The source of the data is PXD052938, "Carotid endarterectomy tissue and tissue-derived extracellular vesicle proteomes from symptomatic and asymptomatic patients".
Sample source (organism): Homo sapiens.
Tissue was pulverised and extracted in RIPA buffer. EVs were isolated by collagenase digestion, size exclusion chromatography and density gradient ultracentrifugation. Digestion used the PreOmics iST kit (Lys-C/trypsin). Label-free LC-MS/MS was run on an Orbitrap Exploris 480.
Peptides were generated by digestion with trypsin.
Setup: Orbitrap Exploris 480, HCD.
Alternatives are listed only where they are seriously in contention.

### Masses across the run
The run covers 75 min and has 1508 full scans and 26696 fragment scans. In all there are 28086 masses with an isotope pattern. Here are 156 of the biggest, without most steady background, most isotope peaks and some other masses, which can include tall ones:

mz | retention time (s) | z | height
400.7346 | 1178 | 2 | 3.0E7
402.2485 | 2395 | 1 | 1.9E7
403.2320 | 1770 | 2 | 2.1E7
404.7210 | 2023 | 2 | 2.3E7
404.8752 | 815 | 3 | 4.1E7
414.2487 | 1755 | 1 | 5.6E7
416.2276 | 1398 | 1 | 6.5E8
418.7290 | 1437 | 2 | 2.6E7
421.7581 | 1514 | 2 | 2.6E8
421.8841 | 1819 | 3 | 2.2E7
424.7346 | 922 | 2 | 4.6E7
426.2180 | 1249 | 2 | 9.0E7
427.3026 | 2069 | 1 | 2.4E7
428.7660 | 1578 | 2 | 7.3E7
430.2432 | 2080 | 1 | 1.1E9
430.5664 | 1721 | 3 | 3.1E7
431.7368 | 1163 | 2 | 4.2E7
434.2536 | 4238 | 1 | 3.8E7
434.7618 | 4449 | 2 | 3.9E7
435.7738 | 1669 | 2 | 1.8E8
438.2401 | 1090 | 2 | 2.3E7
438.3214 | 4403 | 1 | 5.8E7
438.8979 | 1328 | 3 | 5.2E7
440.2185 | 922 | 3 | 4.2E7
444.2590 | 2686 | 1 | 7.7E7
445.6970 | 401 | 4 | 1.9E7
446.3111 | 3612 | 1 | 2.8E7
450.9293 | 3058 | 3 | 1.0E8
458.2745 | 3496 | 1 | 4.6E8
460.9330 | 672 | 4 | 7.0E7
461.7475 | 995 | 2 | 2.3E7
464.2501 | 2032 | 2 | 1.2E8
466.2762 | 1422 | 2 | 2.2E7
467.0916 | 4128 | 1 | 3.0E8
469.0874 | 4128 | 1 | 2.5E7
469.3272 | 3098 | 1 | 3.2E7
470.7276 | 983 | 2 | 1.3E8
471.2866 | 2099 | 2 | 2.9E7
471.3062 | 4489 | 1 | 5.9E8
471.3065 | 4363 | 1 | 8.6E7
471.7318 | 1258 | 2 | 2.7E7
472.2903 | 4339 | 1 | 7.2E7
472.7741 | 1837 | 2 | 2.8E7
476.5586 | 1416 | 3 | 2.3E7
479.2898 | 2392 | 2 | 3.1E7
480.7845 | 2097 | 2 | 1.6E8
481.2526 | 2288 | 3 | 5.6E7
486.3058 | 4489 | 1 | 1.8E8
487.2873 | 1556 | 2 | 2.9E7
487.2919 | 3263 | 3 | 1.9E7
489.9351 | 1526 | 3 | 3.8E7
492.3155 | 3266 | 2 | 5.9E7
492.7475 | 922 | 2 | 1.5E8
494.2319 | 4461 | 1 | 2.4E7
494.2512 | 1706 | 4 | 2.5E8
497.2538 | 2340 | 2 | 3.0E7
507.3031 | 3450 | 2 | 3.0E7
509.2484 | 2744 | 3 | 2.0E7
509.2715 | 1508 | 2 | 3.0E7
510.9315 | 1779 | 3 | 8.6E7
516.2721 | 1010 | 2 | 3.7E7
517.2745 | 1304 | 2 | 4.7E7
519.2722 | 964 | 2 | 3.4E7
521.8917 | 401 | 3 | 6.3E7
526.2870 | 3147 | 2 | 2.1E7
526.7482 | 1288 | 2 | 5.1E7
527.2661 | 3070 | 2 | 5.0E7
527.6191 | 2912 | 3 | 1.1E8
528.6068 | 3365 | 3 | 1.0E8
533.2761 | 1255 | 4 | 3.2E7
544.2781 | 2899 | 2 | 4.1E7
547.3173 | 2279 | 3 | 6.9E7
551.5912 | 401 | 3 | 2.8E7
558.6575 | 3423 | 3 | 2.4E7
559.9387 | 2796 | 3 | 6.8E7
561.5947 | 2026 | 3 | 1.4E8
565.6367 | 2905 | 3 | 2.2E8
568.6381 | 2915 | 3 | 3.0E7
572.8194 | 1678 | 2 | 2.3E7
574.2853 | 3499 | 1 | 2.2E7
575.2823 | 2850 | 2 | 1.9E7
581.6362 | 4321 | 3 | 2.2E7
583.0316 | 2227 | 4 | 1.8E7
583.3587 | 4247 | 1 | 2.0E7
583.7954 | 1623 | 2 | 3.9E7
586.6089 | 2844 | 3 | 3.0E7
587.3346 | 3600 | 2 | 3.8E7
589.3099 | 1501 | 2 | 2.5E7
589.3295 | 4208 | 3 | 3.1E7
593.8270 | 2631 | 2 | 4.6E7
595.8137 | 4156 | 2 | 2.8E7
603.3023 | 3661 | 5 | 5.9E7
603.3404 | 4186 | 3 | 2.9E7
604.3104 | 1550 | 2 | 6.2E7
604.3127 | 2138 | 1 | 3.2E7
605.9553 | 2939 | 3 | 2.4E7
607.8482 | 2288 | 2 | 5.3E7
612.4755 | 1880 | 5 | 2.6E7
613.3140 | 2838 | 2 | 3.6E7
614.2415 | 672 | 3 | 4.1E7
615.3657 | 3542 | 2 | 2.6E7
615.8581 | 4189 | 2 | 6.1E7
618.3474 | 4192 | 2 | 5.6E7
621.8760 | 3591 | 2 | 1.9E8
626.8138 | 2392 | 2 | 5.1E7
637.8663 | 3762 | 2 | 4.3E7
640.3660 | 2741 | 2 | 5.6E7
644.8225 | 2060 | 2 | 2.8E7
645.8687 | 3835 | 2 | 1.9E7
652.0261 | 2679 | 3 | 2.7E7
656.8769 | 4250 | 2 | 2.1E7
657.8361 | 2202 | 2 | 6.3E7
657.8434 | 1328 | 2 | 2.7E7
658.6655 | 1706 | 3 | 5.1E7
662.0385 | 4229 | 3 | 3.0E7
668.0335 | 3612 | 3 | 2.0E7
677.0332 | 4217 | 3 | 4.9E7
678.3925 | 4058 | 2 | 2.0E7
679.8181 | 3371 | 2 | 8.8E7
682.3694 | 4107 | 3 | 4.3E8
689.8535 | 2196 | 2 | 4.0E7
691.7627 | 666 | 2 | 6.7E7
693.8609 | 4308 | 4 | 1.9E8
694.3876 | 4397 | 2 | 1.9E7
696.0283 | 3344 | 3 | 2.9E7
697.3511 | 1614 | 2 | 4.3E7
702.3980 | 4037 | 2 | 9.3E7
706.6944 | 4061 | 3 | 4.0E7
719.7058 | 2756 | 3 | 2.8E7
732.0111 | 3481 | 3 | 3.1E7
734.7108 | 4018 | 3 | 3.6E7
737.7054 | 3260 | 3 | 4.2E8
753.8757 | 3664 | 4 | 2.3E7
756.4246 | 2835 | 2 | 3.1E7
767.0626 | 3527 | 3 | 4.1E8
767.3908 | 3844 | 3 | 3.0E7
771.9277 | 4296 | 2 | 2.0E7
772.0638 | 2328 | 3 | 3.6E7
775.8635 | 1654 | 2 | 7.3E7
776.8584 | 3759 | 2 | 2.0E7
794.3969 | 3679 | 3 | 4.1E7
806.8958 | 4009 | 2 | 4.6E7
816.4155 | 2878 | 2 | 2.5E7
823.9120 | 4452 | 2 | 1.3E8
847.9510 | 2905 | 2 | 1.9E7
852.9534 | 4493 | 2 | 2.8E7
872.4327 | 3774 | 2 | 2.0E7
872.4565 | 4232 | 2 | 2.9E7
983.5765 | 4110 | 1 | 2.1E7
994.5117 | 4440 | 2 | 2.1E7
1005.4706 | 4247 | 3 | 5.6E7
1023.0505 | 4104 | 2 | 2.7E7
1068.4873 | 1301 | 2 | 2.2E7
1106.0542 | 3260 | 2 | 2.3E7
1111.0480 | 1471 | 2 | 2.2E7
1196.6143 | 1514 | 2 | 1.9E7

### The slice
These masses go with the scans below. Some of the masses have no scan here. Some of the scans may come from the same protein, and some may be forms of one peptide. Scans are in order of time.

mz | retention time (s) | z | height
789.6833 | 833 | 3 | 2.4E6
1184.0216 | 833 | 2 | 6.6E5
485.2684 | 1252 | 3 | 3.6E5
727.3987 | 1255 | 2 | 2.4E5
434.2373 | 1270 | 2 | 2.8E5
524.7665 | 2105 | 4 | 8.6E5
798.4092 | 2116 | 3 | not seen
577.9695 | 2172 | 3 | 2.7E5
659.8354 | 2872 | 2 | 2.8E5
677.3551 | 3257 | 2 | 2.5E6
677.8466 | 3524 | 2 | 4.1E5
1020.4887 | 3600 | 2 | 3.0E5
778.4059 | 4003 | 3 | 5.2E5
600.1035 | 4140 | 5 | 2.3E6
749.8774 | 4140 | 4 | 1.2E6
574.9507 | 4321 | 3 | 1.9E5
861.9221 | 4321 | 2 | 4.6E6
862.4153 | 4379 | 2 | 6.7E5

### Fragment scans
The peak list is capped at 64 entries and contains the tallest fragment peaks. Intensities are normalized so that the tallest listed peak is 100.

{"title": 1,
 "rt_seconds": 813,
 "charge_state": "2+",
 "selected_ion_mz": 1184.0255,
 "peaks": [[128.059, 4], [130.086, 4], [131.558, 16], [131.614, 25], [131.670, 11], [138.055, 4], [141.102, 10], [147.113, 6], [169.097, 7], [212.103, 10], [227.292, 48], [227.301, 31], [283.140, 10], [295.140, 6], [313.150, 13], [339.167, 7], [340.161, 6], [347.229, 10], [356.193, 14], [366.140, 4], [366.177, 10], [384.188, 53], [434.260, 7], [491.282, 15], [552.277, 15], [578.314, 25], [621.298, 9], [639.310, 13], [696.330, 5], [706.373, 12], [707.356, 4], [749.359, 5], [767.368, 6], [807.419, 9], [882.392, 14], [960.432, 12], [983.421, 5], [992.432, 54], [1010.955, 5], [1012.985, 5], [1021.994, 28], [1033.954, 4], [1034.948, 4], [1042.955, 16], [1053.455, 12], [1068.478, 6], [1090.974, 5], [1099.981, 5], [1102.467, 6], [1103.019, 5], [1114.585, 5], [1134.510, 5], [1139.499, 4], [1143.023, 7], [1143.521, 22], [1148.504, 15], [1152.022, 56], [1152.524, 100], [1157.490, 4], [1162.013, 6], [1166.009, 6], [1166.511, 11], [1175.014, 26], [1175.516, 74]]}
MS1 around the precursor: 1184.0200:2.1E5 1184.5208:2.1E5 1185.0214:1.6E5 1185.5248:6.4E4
Best hit: APNTPASGAN[Deamidated]GDGSM[Oxidation]SQTQSGSTVK
Match probability: 90%
Alternatives: APNTPASGANGDGSM[Oxidation]SQ[Deamidated]TQSGSTVK, probability 10%
Protein: Protease 1 (P15636, Achromobacter lyticus), a common contaminant
Assigned peaks, taking the likeliest candidate: 1152.524 y11-NH3, 1175.516 precursor-NH3++, 1152.022 precursor-CH4SO++, 992.432 y21++, 384.188 b4, 1175.014 precursor-H2O++, 578.314 y6, 1042.955 y22++, 491.282 y5, 552.277 b6, 1148.504 y24++, 356.193 a4, 882.392 b10, 313.150 int. PNT, 639.310 b7, 706.373 y7, 960.432 y21-CH4SO++, 141.102 a2, 347.229 y3, 212.103 int. PN, 283.140 b3, 366.177 b4-H2O, 621.298 b7-H2O, 807.419 y8, 169.097 b2, 434.260 y4, 147.113 y1, 295.140 int. PNT-H2O, 767.368 b9, 1099.981 y23++, 696.330 b8, 983.421 y21-H2O++, 1010.955 y22-CH4SO++, 749.359 b9-H2O, 1090.974 y23-H2O++, 130.086 y1-NH3, 1139.499 y24-H2O++, 1033.954 y22-H2O++

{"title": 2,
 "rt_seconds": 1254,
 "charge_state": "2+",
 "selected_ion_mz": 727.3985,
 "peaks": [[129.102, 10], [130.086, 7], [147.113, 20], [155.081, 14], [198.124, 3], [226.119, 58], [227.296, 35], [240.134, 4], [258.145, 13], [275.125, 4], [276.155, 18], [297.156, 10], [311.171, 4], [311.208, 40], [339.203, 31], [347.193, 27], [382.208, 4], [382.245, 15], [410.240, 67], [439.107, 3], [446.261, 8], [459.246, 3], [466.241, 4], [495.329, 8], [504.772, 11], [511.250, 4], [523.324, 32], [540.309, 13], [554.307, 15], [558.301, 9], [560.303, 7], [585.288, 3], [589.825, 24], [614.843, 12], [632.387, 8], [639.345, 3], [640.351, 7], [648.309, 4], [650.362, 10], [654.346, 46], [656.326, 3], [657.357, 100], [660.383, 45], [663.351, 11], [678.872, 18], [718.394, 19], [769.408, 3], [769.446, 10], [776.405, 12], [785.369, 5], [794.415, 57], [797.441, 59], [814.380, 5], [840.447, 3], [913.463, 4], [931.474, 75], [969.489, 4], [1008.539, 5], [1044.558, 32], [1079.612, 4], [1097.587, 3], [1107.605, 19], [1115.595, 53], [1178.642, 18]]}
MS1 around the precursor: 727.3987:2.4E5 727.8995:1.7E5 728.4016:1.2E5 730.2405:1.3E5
Best hit: PGAIAIHHPNVAEK
Match probability: 99%
Protein: Protease 1 (P15636, Achromobacter lyticus), a common contaminant
Assigned peaks: 657.357 y6, 931.474 y8, 410.240 b5, 797.441 b8, 226.119 b3, 794.415 y7, 1115.595 y10, 654.346 b13++, 660.383 b7, 311.208 a4, 1044.558 y9, 523.324 b6, 339.203 b4, 347.193 y3, 589.825 b12++, 147.113 y1, 1107.605 b11, 718.394 precursor-H2O++, 276.155 y2, 678.872 y13++, 1178.642 b12, 554.307 b11++, 382.245 a5, 155.081 b2, 258.145 y2-H2O, 776.405 y7-H2O, 614.843 y11++, 504.772 b10++, 129.102 y1-H2O, 650.362 y12++, 769.446 a8, 558.301 y10++, 632.387 a7, 495.329 a6, 446.261 y4, 130.086 y1-NH3, 560.303 y5, 1008.539 b10, 311.171 int. PNV, 511.250 int. PNVAE, 382.208 int. PNVA, 466.241 y8++, 1079.612 a11, 913.463 y8-H2O, 275.125 int. HH, 639.345 y6-H2O, 198.124 a3, 459.246 int. AIHH, 1097.587 y10-H2O

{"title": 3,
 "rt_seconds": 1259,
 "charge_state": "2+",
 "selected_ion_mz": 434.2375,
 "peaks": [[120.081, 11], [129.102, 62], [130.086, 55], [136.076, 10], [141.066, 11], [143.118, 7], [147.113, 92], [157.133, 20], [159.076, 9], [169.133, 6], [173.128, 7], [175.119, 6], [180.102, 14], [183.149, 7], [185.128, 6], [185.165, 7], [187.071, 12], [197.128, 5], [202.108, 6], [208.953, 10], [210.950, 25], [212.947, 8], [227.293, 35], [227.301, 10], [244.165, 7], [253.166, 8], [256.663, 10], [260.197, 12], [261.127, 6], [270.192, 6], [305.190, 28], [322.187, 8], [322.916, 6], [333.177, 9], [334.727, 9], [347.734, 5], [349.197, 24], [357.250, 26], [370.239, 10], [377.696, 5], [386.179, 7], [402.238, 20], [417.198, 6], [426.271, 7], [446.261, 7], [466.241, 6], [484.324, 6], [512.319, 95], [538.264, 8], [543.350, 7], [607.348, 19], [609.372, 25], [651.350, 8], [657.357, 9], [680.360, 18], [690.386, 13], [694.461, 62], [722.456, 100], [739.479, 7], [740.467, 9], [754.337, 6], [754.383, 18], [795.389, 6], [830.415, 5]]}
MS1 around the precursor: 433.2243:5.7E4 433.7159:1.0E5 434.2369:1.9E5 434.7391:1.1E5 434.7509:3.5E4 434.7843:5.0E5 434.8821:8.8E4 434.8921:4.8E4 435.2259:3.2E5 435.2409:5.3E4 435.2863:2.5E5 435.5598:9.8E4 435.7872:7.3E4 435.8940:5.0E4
Best hit: LM[Oxidation]M[Oxidation]SLLK
Match probability: 99%
Protein: Coiled-coil domain-containing protein 80 (CCDC80, Q76M96)
Assigned peaks: 147.113 y1, 129.102 y1-H2O, 130.086 y1-NH3, 402.238 precursor-CH4SO++, 607.348 y5, 754.383 y6, 690.386 y6-CH4SO, 260.197 y2, 543.350 y5-CH4SO, 261.127 b2, 377.696 y6++, 197.128 b2-CH4SO
Probable co-eluting peptide: LRLEPLK (2+), giving 270.192 b2, 357.250 y3, 512.319 b4, 609.372 b5, 722.456 b6

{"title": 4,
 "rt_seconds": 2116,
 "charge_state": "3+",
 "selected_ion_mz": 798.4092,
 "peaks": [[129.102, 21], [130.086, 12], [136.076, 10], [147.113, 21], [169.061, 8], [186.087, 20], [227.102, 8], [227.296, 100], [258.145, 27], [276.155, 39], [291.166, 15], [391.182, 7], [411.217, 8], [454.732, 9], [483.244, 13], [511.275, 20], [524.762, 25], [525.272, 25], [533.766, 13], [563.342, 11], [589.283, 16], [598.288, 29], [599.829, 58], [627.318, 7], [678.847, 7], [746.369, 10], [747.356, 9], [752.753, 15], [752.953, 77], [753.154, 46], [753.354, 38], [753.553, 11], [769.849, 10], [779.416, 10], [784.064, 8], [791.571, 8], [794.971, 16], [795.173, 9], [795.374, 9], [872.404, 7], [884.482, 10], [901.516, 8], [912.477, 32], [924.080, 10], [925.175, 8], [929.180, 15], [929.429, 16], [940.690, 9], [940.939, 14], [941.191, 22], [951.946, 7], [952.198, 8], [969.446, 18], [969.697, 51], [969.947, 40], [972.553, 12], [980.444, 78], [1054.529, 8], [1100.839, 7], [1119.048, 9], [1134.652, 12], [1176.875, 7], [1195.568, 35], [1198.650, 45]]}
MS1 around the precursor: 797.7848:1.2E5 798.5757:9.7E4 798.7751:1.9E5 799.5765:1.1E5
Best hit: ARVHVSEEGTEPEAM[Oxidation]LQVLGPK
Match probability: 90%
Protein: Gelsolin (GSN, P06396)
Assigned peaks: 599.829 y11++, 1198.650 y11, 1195.568 b11, 598.288 b11++, 524.762 b10-H2O++, 147.113 y1, 129.102 y1-H2O, 589.283 b11-H2O++, 940.939 b17++, 533.766 b10++, 483.244 b9++, 130.086 y1-NH3, 972.553 y9, 1134.652 y11-CH4SO, 563.342 b5, 884.482 y8-NH3, 779.416 b7, 454.732 b8++, 901.516 y8

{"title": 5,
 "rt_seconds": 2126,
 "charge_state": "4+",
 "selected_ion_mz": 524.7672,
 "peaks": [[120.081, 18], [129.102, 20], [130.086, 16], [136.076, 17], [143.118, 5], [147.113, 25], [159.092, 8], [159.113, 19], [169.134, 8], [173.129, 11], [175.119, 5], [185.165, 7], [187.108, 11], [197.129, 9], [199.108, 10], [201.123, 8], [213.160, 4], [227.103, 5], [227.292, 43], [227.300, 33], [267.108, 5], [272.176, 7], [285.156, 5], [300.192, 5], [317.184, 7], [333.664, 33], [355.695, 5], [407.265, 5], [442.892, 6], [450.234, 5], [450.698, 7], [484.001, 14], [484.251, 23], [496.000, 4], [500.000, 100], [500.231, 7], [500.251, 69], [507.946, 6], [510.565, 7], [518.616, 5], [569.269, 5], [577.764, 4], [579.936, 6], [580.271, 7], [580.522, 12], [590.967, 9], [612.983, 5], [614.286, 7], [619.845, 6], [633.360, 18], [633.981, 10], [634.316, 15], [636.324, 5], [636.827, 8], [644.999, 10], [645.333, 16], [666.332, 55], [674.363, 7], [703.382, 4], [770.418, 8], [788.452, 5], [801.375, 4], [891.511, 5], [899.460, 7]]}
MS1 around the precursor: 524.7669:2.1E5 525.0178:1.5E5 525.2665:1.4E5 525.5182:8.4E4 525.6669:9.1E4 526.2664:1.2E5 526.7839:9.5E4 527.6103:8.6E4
Best hit: VPEARPN[Deamidated]SM[Oxidation]VVEHPEFLK
Match probability: 90%
Protein: Gelsolin (GSN, P06396)
Assigned peaks: 500.000 y17++++, 500.251 y17++++ isotope, 666.332 y11++, 147.113 y1, 129.102 y1-H2O, 633.360 y5, 120.081 imm F, 130.086 y1-NH3, 634.316 y16+++ isotope, 633.981 y16+++, 197.129 b2, 590.967 y15+++, 770.418 y6, 169.134 a2, 500.231 b9++, 317.184 y5++, 899.460 y7, 407.265 y3, 450.234 y7++

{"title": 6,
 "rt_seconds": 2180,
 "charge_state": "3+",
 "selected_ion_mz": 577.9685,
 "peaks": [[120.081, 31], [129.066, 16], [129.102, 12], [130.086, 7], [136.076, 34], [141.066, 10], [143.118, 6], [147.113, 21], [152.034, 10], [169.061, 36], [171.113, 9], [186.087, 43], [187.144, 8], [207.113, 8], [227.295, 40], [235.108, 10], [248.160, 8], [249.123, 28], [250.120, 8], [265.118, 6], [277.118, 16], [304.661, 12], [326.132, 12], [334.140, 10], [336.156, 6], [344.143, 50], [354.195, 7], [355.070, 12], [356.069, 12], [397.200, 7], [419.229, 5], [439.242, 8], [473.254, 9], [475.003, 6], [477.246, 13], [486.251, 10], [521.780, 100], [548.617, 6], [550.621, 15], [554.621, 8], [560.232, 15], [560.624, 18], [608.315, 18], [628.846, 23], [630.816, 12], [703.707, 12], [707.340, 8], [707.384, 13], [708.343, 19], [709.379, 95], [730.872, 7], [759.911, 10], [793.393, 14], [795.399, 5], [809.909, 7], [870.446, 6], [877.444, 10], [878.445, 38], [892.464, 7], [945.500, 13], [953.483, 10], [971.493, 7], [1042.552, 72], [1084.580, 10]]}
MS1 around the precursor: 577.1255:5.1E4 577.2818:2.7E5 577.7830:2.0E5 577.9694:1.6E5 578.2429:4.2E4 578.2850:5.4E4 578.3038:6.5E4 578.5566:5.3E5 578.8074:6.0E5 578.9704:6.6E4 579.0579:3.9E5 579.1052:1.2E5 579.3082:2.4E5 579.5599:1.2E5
Best hit: LGTSLSSGHVLM[Oxidation]N[Deamidated]GTLK
Match probability: 45%
Protein: Phosphatidylinositol-glycan-specific phospholipase D (GPLD1, P80108), if the peptide is right
Assigned peaks: 147.113 y1, 793.393 b16++, 129.102 y1-H2O, 630.816 y12++, 171.113 b2, 809.909 y16++, 130.086 y1-NH3, 730.872 y14++, 143.118 a2

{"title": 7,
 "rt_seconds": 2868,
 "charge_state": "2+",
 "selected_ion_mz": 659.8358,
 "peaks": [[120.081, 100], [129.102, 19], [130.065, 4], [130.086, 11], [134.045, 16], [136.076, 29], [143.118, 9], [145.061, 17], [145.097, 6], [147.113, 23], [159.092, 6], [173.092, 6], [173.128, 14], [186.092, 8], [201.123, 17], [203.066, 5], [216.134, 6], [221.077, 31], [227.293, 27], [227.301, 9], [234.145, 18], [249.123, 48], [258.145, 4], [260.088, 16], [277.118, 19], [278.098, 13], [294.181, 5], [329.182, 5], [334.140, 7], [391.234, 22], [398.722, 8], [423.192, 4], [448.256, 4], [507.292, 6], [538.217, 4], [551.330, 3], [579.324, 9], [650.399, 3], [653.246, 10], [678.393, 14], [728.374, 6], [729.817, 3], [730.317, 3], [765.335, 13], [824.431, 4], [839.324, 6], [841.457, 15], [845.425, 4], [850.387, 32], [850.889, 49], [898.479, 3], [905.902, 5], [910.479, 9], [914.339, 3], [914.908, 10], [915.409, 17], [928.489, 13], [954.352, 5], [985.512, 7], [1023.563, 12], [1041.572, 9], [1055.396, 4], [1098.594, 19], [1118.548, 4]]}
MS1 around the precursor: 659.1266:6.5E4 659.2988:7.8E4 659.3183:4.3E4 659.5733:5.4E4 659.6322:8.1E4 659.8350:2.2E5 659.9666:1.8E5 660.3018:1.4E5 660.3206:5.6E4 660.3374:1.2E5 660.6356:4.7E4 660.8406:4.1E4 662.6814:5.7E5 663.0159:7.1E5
Best hit: LSGALHVYSLGSD
Match probability: 99%
Protein: Phosphatidylinositol-glycan-specific phospholipase D (GPLD1, P80108)
Assigned peaks: 221.077 y2, 136.076 imm Y, 1098.594 b11, 201.123 b2, 134.045 y1, 260.088 y3-H2O, 841.457 b8, 678.393 b7, 173.128 a2, 928.489 b9, 278.098 y3, 1023.563 b10-H2O, 910.479 b9-H2O, 1041.572 b10, 579.324 b6, 203.066 y2-H2O, 329.182 b4, 258.145 b3, 1118.548 y11, 551.330 a6, 650.399 a7

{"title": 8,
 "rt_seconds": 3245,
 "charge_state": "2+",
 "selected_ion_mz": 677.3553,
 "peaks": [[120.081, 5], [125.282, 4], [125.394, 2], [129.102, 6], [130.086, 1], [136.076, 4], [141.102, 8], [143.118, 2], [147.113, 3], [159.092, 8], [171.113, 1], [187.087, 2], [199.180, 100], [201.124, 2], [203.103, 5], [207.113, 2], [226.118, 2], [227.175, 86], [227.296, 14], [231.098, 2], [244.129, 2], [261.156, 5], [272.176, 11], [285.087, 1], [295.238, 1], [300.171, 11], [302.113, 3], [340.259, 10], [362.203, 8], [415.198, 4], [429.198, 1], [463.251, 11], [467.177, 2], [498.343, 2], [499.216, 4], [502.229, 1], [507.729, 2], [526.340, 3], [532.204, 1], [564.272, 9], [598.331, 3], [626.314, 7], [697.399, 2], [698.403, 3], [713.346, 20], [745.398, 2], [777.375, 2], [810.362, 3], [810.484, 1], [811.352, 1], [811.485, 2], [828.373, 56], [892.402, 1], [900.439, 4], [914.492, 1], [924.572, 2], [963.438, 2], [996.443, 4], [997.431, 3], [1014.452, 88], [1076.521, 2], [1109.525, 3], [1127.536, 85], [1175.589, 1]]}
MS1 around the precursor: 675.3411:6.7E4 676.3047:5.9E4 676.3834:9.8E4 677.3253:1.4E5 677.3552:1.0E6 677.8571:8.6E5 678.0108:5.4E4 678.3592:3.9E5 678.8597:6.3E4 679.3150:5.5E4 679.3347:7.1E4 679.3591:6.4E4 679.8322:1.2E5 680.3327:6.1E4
Best hit: LIIWDSYTTNK
Match probability: 99%
Protein: Guanine nucleotide-binding protein G(I)/G(S)/G(T) subunit beta-2 (GNB2, P62879) (or a close relative)
Assigned peaks: 199.180 a2, 1014.452 y8, 227.175 b2, 1127.536 y9, 828.373 y7, 713.346 y6, 272.176 int. IW-CO, 463.251 y4, 300.171 int. IW, 340.259 b3, 564.272 y9++, 362.203 y3, 159.092 imm W, 626.314 y5, 129.102 y1-H2O, 261.156 y2, 203.103 int. TT, 136.076 imm Y, 996.443 y8-H2O, 415.198 int. IWD, 499.216 y8-NH3++, 147.113 y1, 1109.525 y9-H2O, 526.340 b4, 997.431 y8-NH3, 302.113 int. WD, 810.362 y7-H2O, 507.729 y8++, 467.177 int. DSYT, 498.343 a4, 244.129 y2-NH3, 811.352 y7-NH3, 130.086 y1-NH3, 502.229 int. IWDS
Probable co-eluting peptide: TEPGFHWVIADGEDTTVR (3+), giving 231.098 b2, 777.375 y7, 892.402 y8, 963.438 y9, 1076.521 y10, 1175.589 y11

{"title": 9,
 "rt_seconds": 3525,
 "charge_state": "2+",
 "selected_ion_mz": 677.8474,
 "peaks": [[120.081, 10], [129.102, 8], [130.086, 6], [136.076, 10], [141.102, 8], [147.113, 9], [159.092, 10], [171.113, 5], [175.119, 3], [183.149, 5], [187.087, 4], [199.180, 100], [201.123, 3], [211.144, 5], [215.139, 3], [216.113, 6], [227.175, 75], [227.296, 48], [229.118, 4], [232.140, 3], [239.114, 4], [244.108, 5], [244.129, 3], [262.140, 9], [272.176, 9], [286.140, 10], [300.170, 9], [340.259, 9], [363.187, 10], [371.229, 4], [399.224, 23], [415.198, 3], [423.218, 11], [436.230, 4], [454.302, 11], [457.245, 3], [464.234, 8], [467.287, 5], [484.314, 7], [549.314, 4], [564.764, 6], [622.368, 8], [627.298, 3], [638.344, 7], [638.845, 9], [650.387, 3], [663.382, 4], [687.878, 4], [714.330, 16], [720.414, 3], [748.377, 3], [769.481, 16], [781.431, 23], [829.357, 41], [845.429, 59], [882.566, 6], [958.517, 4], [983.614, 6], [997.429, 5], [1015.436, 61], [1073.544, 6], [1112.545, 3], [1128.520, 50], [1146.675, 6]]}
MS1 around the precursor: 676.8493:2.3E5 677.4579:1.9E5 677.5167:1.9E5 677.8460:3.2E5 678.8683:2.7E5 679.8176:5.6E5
Relative to scan 8, this peptide measures about 0.98 Da heavier. Shared peaks include that scan's b2, b3 and y1. Shifted by that mass: scan 8's y2 to 262.140, y3 to 363.187, y4 to 464.234, y5 to 627.298, y6 to 714.330.
Best hit: LIIWDSYTTN[Deamidated]K
Match probability: 99%
Protein: Guanine nucleotide-binding protein G(I)/G(S)/G(T) subunit beta-2 (GNB2, P62879) (or a close relative)
Assigned peaks: 199.180 a2, 227.175 b2, 1015.436 y8, 1128.520 y9, 829.357 y7, 714.330 y6, 363.187 y3, 136.076 imm Y, 159.092 imm W, 147.113 y1, 272.176 int. IW-CO, 262.140 y2, 300.170 int. IW, 340.259 b3, 464.234 y4, 129.102 y1-H2O, 130.086 y1-NH3, 564.764 y9++, 997.429 y8-H2O, 627.298 y5, 244.129 y2-H2O, 415.198 int. IWD

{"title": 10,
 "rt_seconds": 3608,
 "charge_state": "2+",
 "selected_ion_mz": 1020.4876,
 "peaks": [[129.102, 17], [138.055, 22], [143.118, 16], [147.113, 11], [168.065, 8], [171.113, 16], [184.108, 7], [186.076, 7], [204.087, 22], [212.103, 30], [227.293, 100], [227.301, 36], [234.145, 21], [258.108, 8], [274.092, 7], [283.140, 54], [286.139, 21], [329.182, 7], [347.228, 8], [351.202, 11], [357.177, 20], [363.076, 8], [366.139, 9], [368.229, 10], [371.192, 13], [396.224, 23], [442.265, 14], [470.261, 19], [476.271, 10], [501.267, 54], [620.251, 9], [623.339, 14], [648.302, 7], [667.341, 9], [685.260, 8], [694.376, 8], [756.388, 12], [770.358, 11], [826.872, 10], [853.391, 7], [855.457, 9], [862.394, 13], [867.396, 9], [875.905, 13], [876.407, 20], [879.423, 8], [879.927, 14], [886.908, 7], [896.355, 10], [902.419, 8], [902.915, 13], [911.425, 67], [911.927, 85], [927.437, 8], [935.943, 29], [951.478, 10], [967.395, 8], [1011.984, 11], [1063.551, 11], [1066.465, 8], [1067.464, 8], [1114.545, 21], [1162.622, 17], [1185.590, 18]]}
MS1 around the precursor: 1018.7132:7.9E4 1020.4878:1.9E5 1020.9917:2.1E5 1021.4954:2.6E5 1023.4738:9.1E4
Best hit: VADALTNAVAHVDDM[Oxidation]PNALS
Match probability: 99%
Protein: Hemoglobin subunit alpha (HBA1, P69905) (or a close relative)
Assigned peaks: 911.927 b18++ isotope, 911.425 b18++, 283.140 int. PNA, 501.267 y5, 396.224 int. PNAL, 286.139 b3, 357.177 b4, 876.407 b17++ isotope, 470.261 b5, 1162.622 b12, 143.118 a2, 171.113 b2, 442.265 a5, 902.915 b18-NH3++, 875.905 b17++, 371.192 int. ADAL, 756.388 b8, 1063.551 b11, 770.358 b15++, 1011.984 precursor-NH3++, 855.457 b9, 867.396 b17-NH3++, 667.341 b7-H2O, 258.108 int. ADA, 902.419 b18-H2O++, 648.302 y6, 329.182 a4

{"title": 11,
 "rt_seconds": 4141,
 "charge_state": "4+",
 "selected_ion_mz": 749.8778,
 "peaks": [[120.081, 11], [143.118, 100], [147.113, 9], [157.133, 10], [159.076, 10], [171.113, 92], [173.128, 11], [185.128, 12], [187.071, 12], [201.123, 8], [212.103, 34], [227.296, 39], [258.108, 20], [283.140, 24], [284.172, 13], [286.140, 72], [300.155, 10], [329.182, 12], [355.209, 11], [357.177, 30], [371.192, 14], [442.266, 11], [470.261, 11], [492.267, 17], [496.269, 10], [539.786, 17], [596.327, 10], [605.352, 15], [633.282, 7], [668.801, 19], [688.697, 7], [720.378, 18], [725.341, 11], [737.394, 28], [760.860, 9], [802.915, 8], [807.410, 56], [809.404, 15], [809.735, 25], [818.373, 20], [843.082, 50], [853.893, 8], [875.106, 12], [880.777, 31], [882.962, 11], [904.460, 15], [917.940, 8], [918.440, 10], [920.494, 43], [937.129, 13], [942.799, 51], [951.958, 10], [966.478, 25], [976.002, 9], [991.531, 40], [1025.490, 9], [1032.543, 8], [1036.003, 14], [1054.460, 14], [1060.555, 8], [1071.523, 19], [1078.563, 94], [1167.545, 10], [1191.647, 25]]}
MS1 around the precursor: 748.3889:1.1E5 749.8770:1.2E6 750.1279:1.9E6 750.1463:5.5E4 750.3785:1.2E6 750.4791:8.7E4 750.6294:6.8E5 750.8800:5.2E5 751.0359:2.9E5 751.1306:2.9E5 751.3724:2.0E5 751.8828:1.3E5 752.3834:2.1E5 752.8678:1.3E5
Against scan 10, the neutral mass is about 956.52 Da heavier. Recurring here: scan 10's b2, b3, b4 and b5.
Best hit: VADALTNAVAHVDDMPNALSALSDLHAHK
Match probability: 99%
Protein: Hemoglobin subunit alpha (HBA1, P69905) (or a close relative)
Assigned peaks: 143.118 a2, 1078.563 y10, 171.113 b2, 286.140 b3, 807.410 y7, 942.799 y27+++, 843.082 y24+++, 920.494 y8, 991.531 y9, 212.103 int. PN, 880.777 y25+++, 357.177 b4, 737.394 y14++, 1191.647 y11, 966.478 y28+++, 809.735 y23+++ isotope, 283.140 int. PNA, 258.108 int. ADA, 1071.523 y20++, 720.378 y6, 492.267 y4, 539.786 y10++, 904.460 y26+++, 605.352 y5, 809.404 y23+++, 371.192 int. ADAL, 1036.003 y19++, 284.172 y2, 329.182 a4, 185.128 int. AL, 187.071 int. AD, 173.128 int. LS-CO, 470.261 b5, 442.266 a5, 355.209 y3, 596.327 y11++, 157.133 int. AL-CO, 496.269 y9++, 300.155 int. DAL, 159.076 int. SA, 918.440 y17++ isotope, 147.113 y1, 802.915 y15++, 201.123 int. LS, 1060.555 y10-H2O, 917.940 y17++

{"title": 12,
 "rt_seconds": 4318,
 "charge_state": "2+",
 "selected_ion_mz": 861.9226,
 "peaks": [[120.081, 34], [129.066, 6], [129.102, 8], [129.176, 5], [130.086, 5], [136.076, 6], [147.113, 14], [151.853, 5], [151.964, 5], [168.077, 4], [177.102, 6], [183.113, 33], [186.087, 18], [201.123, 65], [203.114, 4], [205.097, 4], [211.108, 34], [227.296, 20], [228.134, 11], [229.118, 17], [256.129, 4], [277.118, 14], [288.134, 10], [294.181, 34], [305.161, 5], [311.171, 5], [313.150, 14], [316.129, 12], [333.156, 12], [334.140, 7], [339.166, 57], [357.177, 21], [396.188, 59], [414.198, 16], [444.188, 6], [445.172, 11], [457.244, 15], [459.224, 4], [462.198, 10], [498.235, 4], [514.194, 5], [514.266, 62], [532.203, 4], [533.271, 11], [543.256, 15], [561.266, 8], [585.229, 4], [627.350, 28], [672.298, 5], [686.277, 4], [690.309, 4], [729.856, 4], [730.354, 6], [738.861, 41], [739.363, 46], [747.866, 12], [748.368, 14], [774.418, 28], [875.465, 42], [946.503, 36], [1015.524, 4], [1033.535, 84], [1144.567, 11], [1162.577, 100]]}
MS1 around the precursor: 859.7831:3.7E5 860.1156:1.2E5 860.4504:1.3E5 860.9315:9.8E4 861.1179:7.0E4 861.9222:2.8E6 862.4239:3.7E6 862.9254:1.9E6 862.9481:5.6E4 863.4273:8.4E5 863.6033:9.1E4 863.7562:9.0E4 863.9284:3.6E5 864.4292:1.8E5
Best hit: EVQGFESATFLGYFK
Match probability: 99%
Protein: Gelsolin (GSN, P06396)
Assigned peaks: 1162.577 y10, 1033.535 y9, 201.123 a2, 514.266 y4, 396.188 b4-H2O, 339.166 b3-H2O, 739.363 y13-H2O++ isotope, 875.465 y7, 738.861 y13-H2O++, 946.503 y8, 294.181 y2, 120.081 imm F, 211.108 b2-H2O, 627.350 y5, 774.418 y6, 357.177 b3, 186.087 int. QG, 229.118 b2, 414.198 b4, 457.244 y3, 543.256 b5-H2O, 277.118 int. FE, 147.113 y1, 748.368 y13++ isotope, 316.129 int. GFE-H2O, 333.156 int. QGF, 747.866 y13++, 228.134 int. VQ, 1144.567 y10-H2O, 533.271 a5, 462.198 int. QGFE, 561.266 b5, 129.102 y1-H2O, 334.140 int. GFE, 177.102 int. GF-CO, 136.076 imm Y, 130.086 y1-NH3, 672.298 b6-H2O, 205.097 int. GF, 690.309 b6, 1015.524 y9-H2O

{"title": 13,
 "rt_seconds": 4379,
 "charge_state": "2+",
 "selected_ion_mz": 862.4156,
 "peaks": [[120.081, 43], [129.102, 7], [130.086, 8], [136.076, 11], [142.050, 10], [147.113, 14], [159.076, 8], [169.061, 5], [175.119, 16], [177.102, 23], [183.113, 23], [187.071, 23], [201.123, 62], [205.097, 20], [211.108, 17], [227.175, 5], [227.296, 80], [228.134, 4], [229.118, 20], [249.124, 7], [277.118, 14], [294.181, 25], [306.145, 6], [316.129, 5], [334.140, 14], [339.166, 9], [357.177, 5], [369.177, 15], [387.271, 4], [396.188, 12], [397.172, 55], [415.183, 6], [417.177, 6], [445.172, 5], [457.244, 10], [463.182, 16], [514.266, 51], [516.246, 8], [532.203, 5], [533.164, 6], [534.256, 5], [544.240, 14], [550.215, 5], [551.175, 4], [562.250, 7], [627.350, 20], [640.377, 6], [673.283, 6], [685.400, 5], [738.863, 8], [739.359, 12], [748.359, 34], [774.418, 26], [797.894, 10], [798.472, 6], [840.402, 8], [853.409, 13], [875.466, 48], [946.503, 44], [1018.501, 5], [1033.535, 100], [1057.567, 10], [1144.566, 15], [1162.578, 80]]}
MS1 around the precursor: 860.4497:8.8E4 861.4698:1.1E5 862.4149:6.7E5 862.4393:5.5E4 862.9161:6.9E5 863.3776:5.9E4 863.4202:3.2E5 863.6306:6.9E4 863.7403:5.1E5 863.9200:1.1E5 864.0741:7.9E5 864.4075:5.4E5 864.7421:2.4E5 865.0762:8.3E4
Best hit: not identified

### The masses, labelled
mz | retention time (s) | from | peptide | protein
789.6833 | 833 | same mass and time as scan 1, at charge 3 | APNTPASGAN[Deamidated]GDGSM[Oxidation]SQTQSGSTVK (site uncertain) | Protease 1 (P15636) of Achromobacter lyticus, a contaminant
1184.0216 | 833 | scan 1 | APNTPASGAN[Deamidated]GDGSM[Oxidation]SQTQSGSTVK (site uncertain) | Protease 1 (P15636) of Achromobacter lyticus, a contaminant
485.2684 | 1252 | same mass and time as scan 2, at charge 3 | PGAIAIHHPNVAEK | Protease 1 (P15636) of Achromobacter lyticus, a contaminant
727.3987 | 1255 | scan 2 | PGAIAIHHPNVAEK | Protease 1 (P15636) of Achromobacter lyticus, a contaminant
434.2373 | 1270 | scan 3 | LM[Oxidation]M[Oxidation]SLLK | CCDC80
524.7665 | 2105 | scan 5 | VPEARPN[Deamidated]SM[Oxidation]VVEHPEFLK | GSN
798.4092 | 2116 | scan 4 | ARVHVSEEGTEPEAM[Oxidation]LQVLGPK | GSN
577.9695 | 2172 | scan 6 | LGTSLSSGHVLM[Oxidation]N[Deamidated]GTLK (only a guess) | GPLD1, if the peptide is right
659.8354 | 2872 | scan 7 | LSGALHVYSLGSD | GPLD1
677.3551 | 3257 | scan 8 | LIIWDSYTTNK | GNB2 (or a close relative)
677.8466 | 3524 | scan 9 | LIIWDSYTTN[Deamidated]K | GNB2 (or a close relative)
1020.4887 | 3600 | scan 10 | VADALTNAVAHVDDM[Oxidation]PNALS | HBA1 (or a close relative)
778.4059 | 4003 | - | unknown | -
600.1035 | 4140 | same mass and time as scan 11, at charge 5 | VADALTNAVAHVDDMPNALSALSDLHAHK | HBA1 (or a close relative)
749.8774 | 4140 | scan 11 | VADALTNAVAHVDDMPNALSALSDLHAHK | HBA1 (or a close relative)
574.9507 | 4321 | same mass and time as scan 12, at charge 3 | EVQGFESATFLGYFK | GSN
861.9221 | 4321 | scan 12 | EVQGFESATFLGYFK | GSN
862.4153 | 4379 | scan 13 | unknown | -

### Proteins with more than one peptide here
- Scans 1 and 2: 2 peptides of Protease 1 (P15636, Achromobacter lyticus), a common contaminant. These scans cover residues 287-311 and 347-360 of its 653 residues.
- Scans 4, 5 and 12: 3 peptides of Gelsolin (GSN, P06396). These scans cover residues 44-61, 148-162 and 256-277 of its 782 residues.
- Scans 10 and 11: 2 peptides of Hemoglobin subunit alpha (HBA1, P69905). These scans cover residues 63-91 of its 142 residues.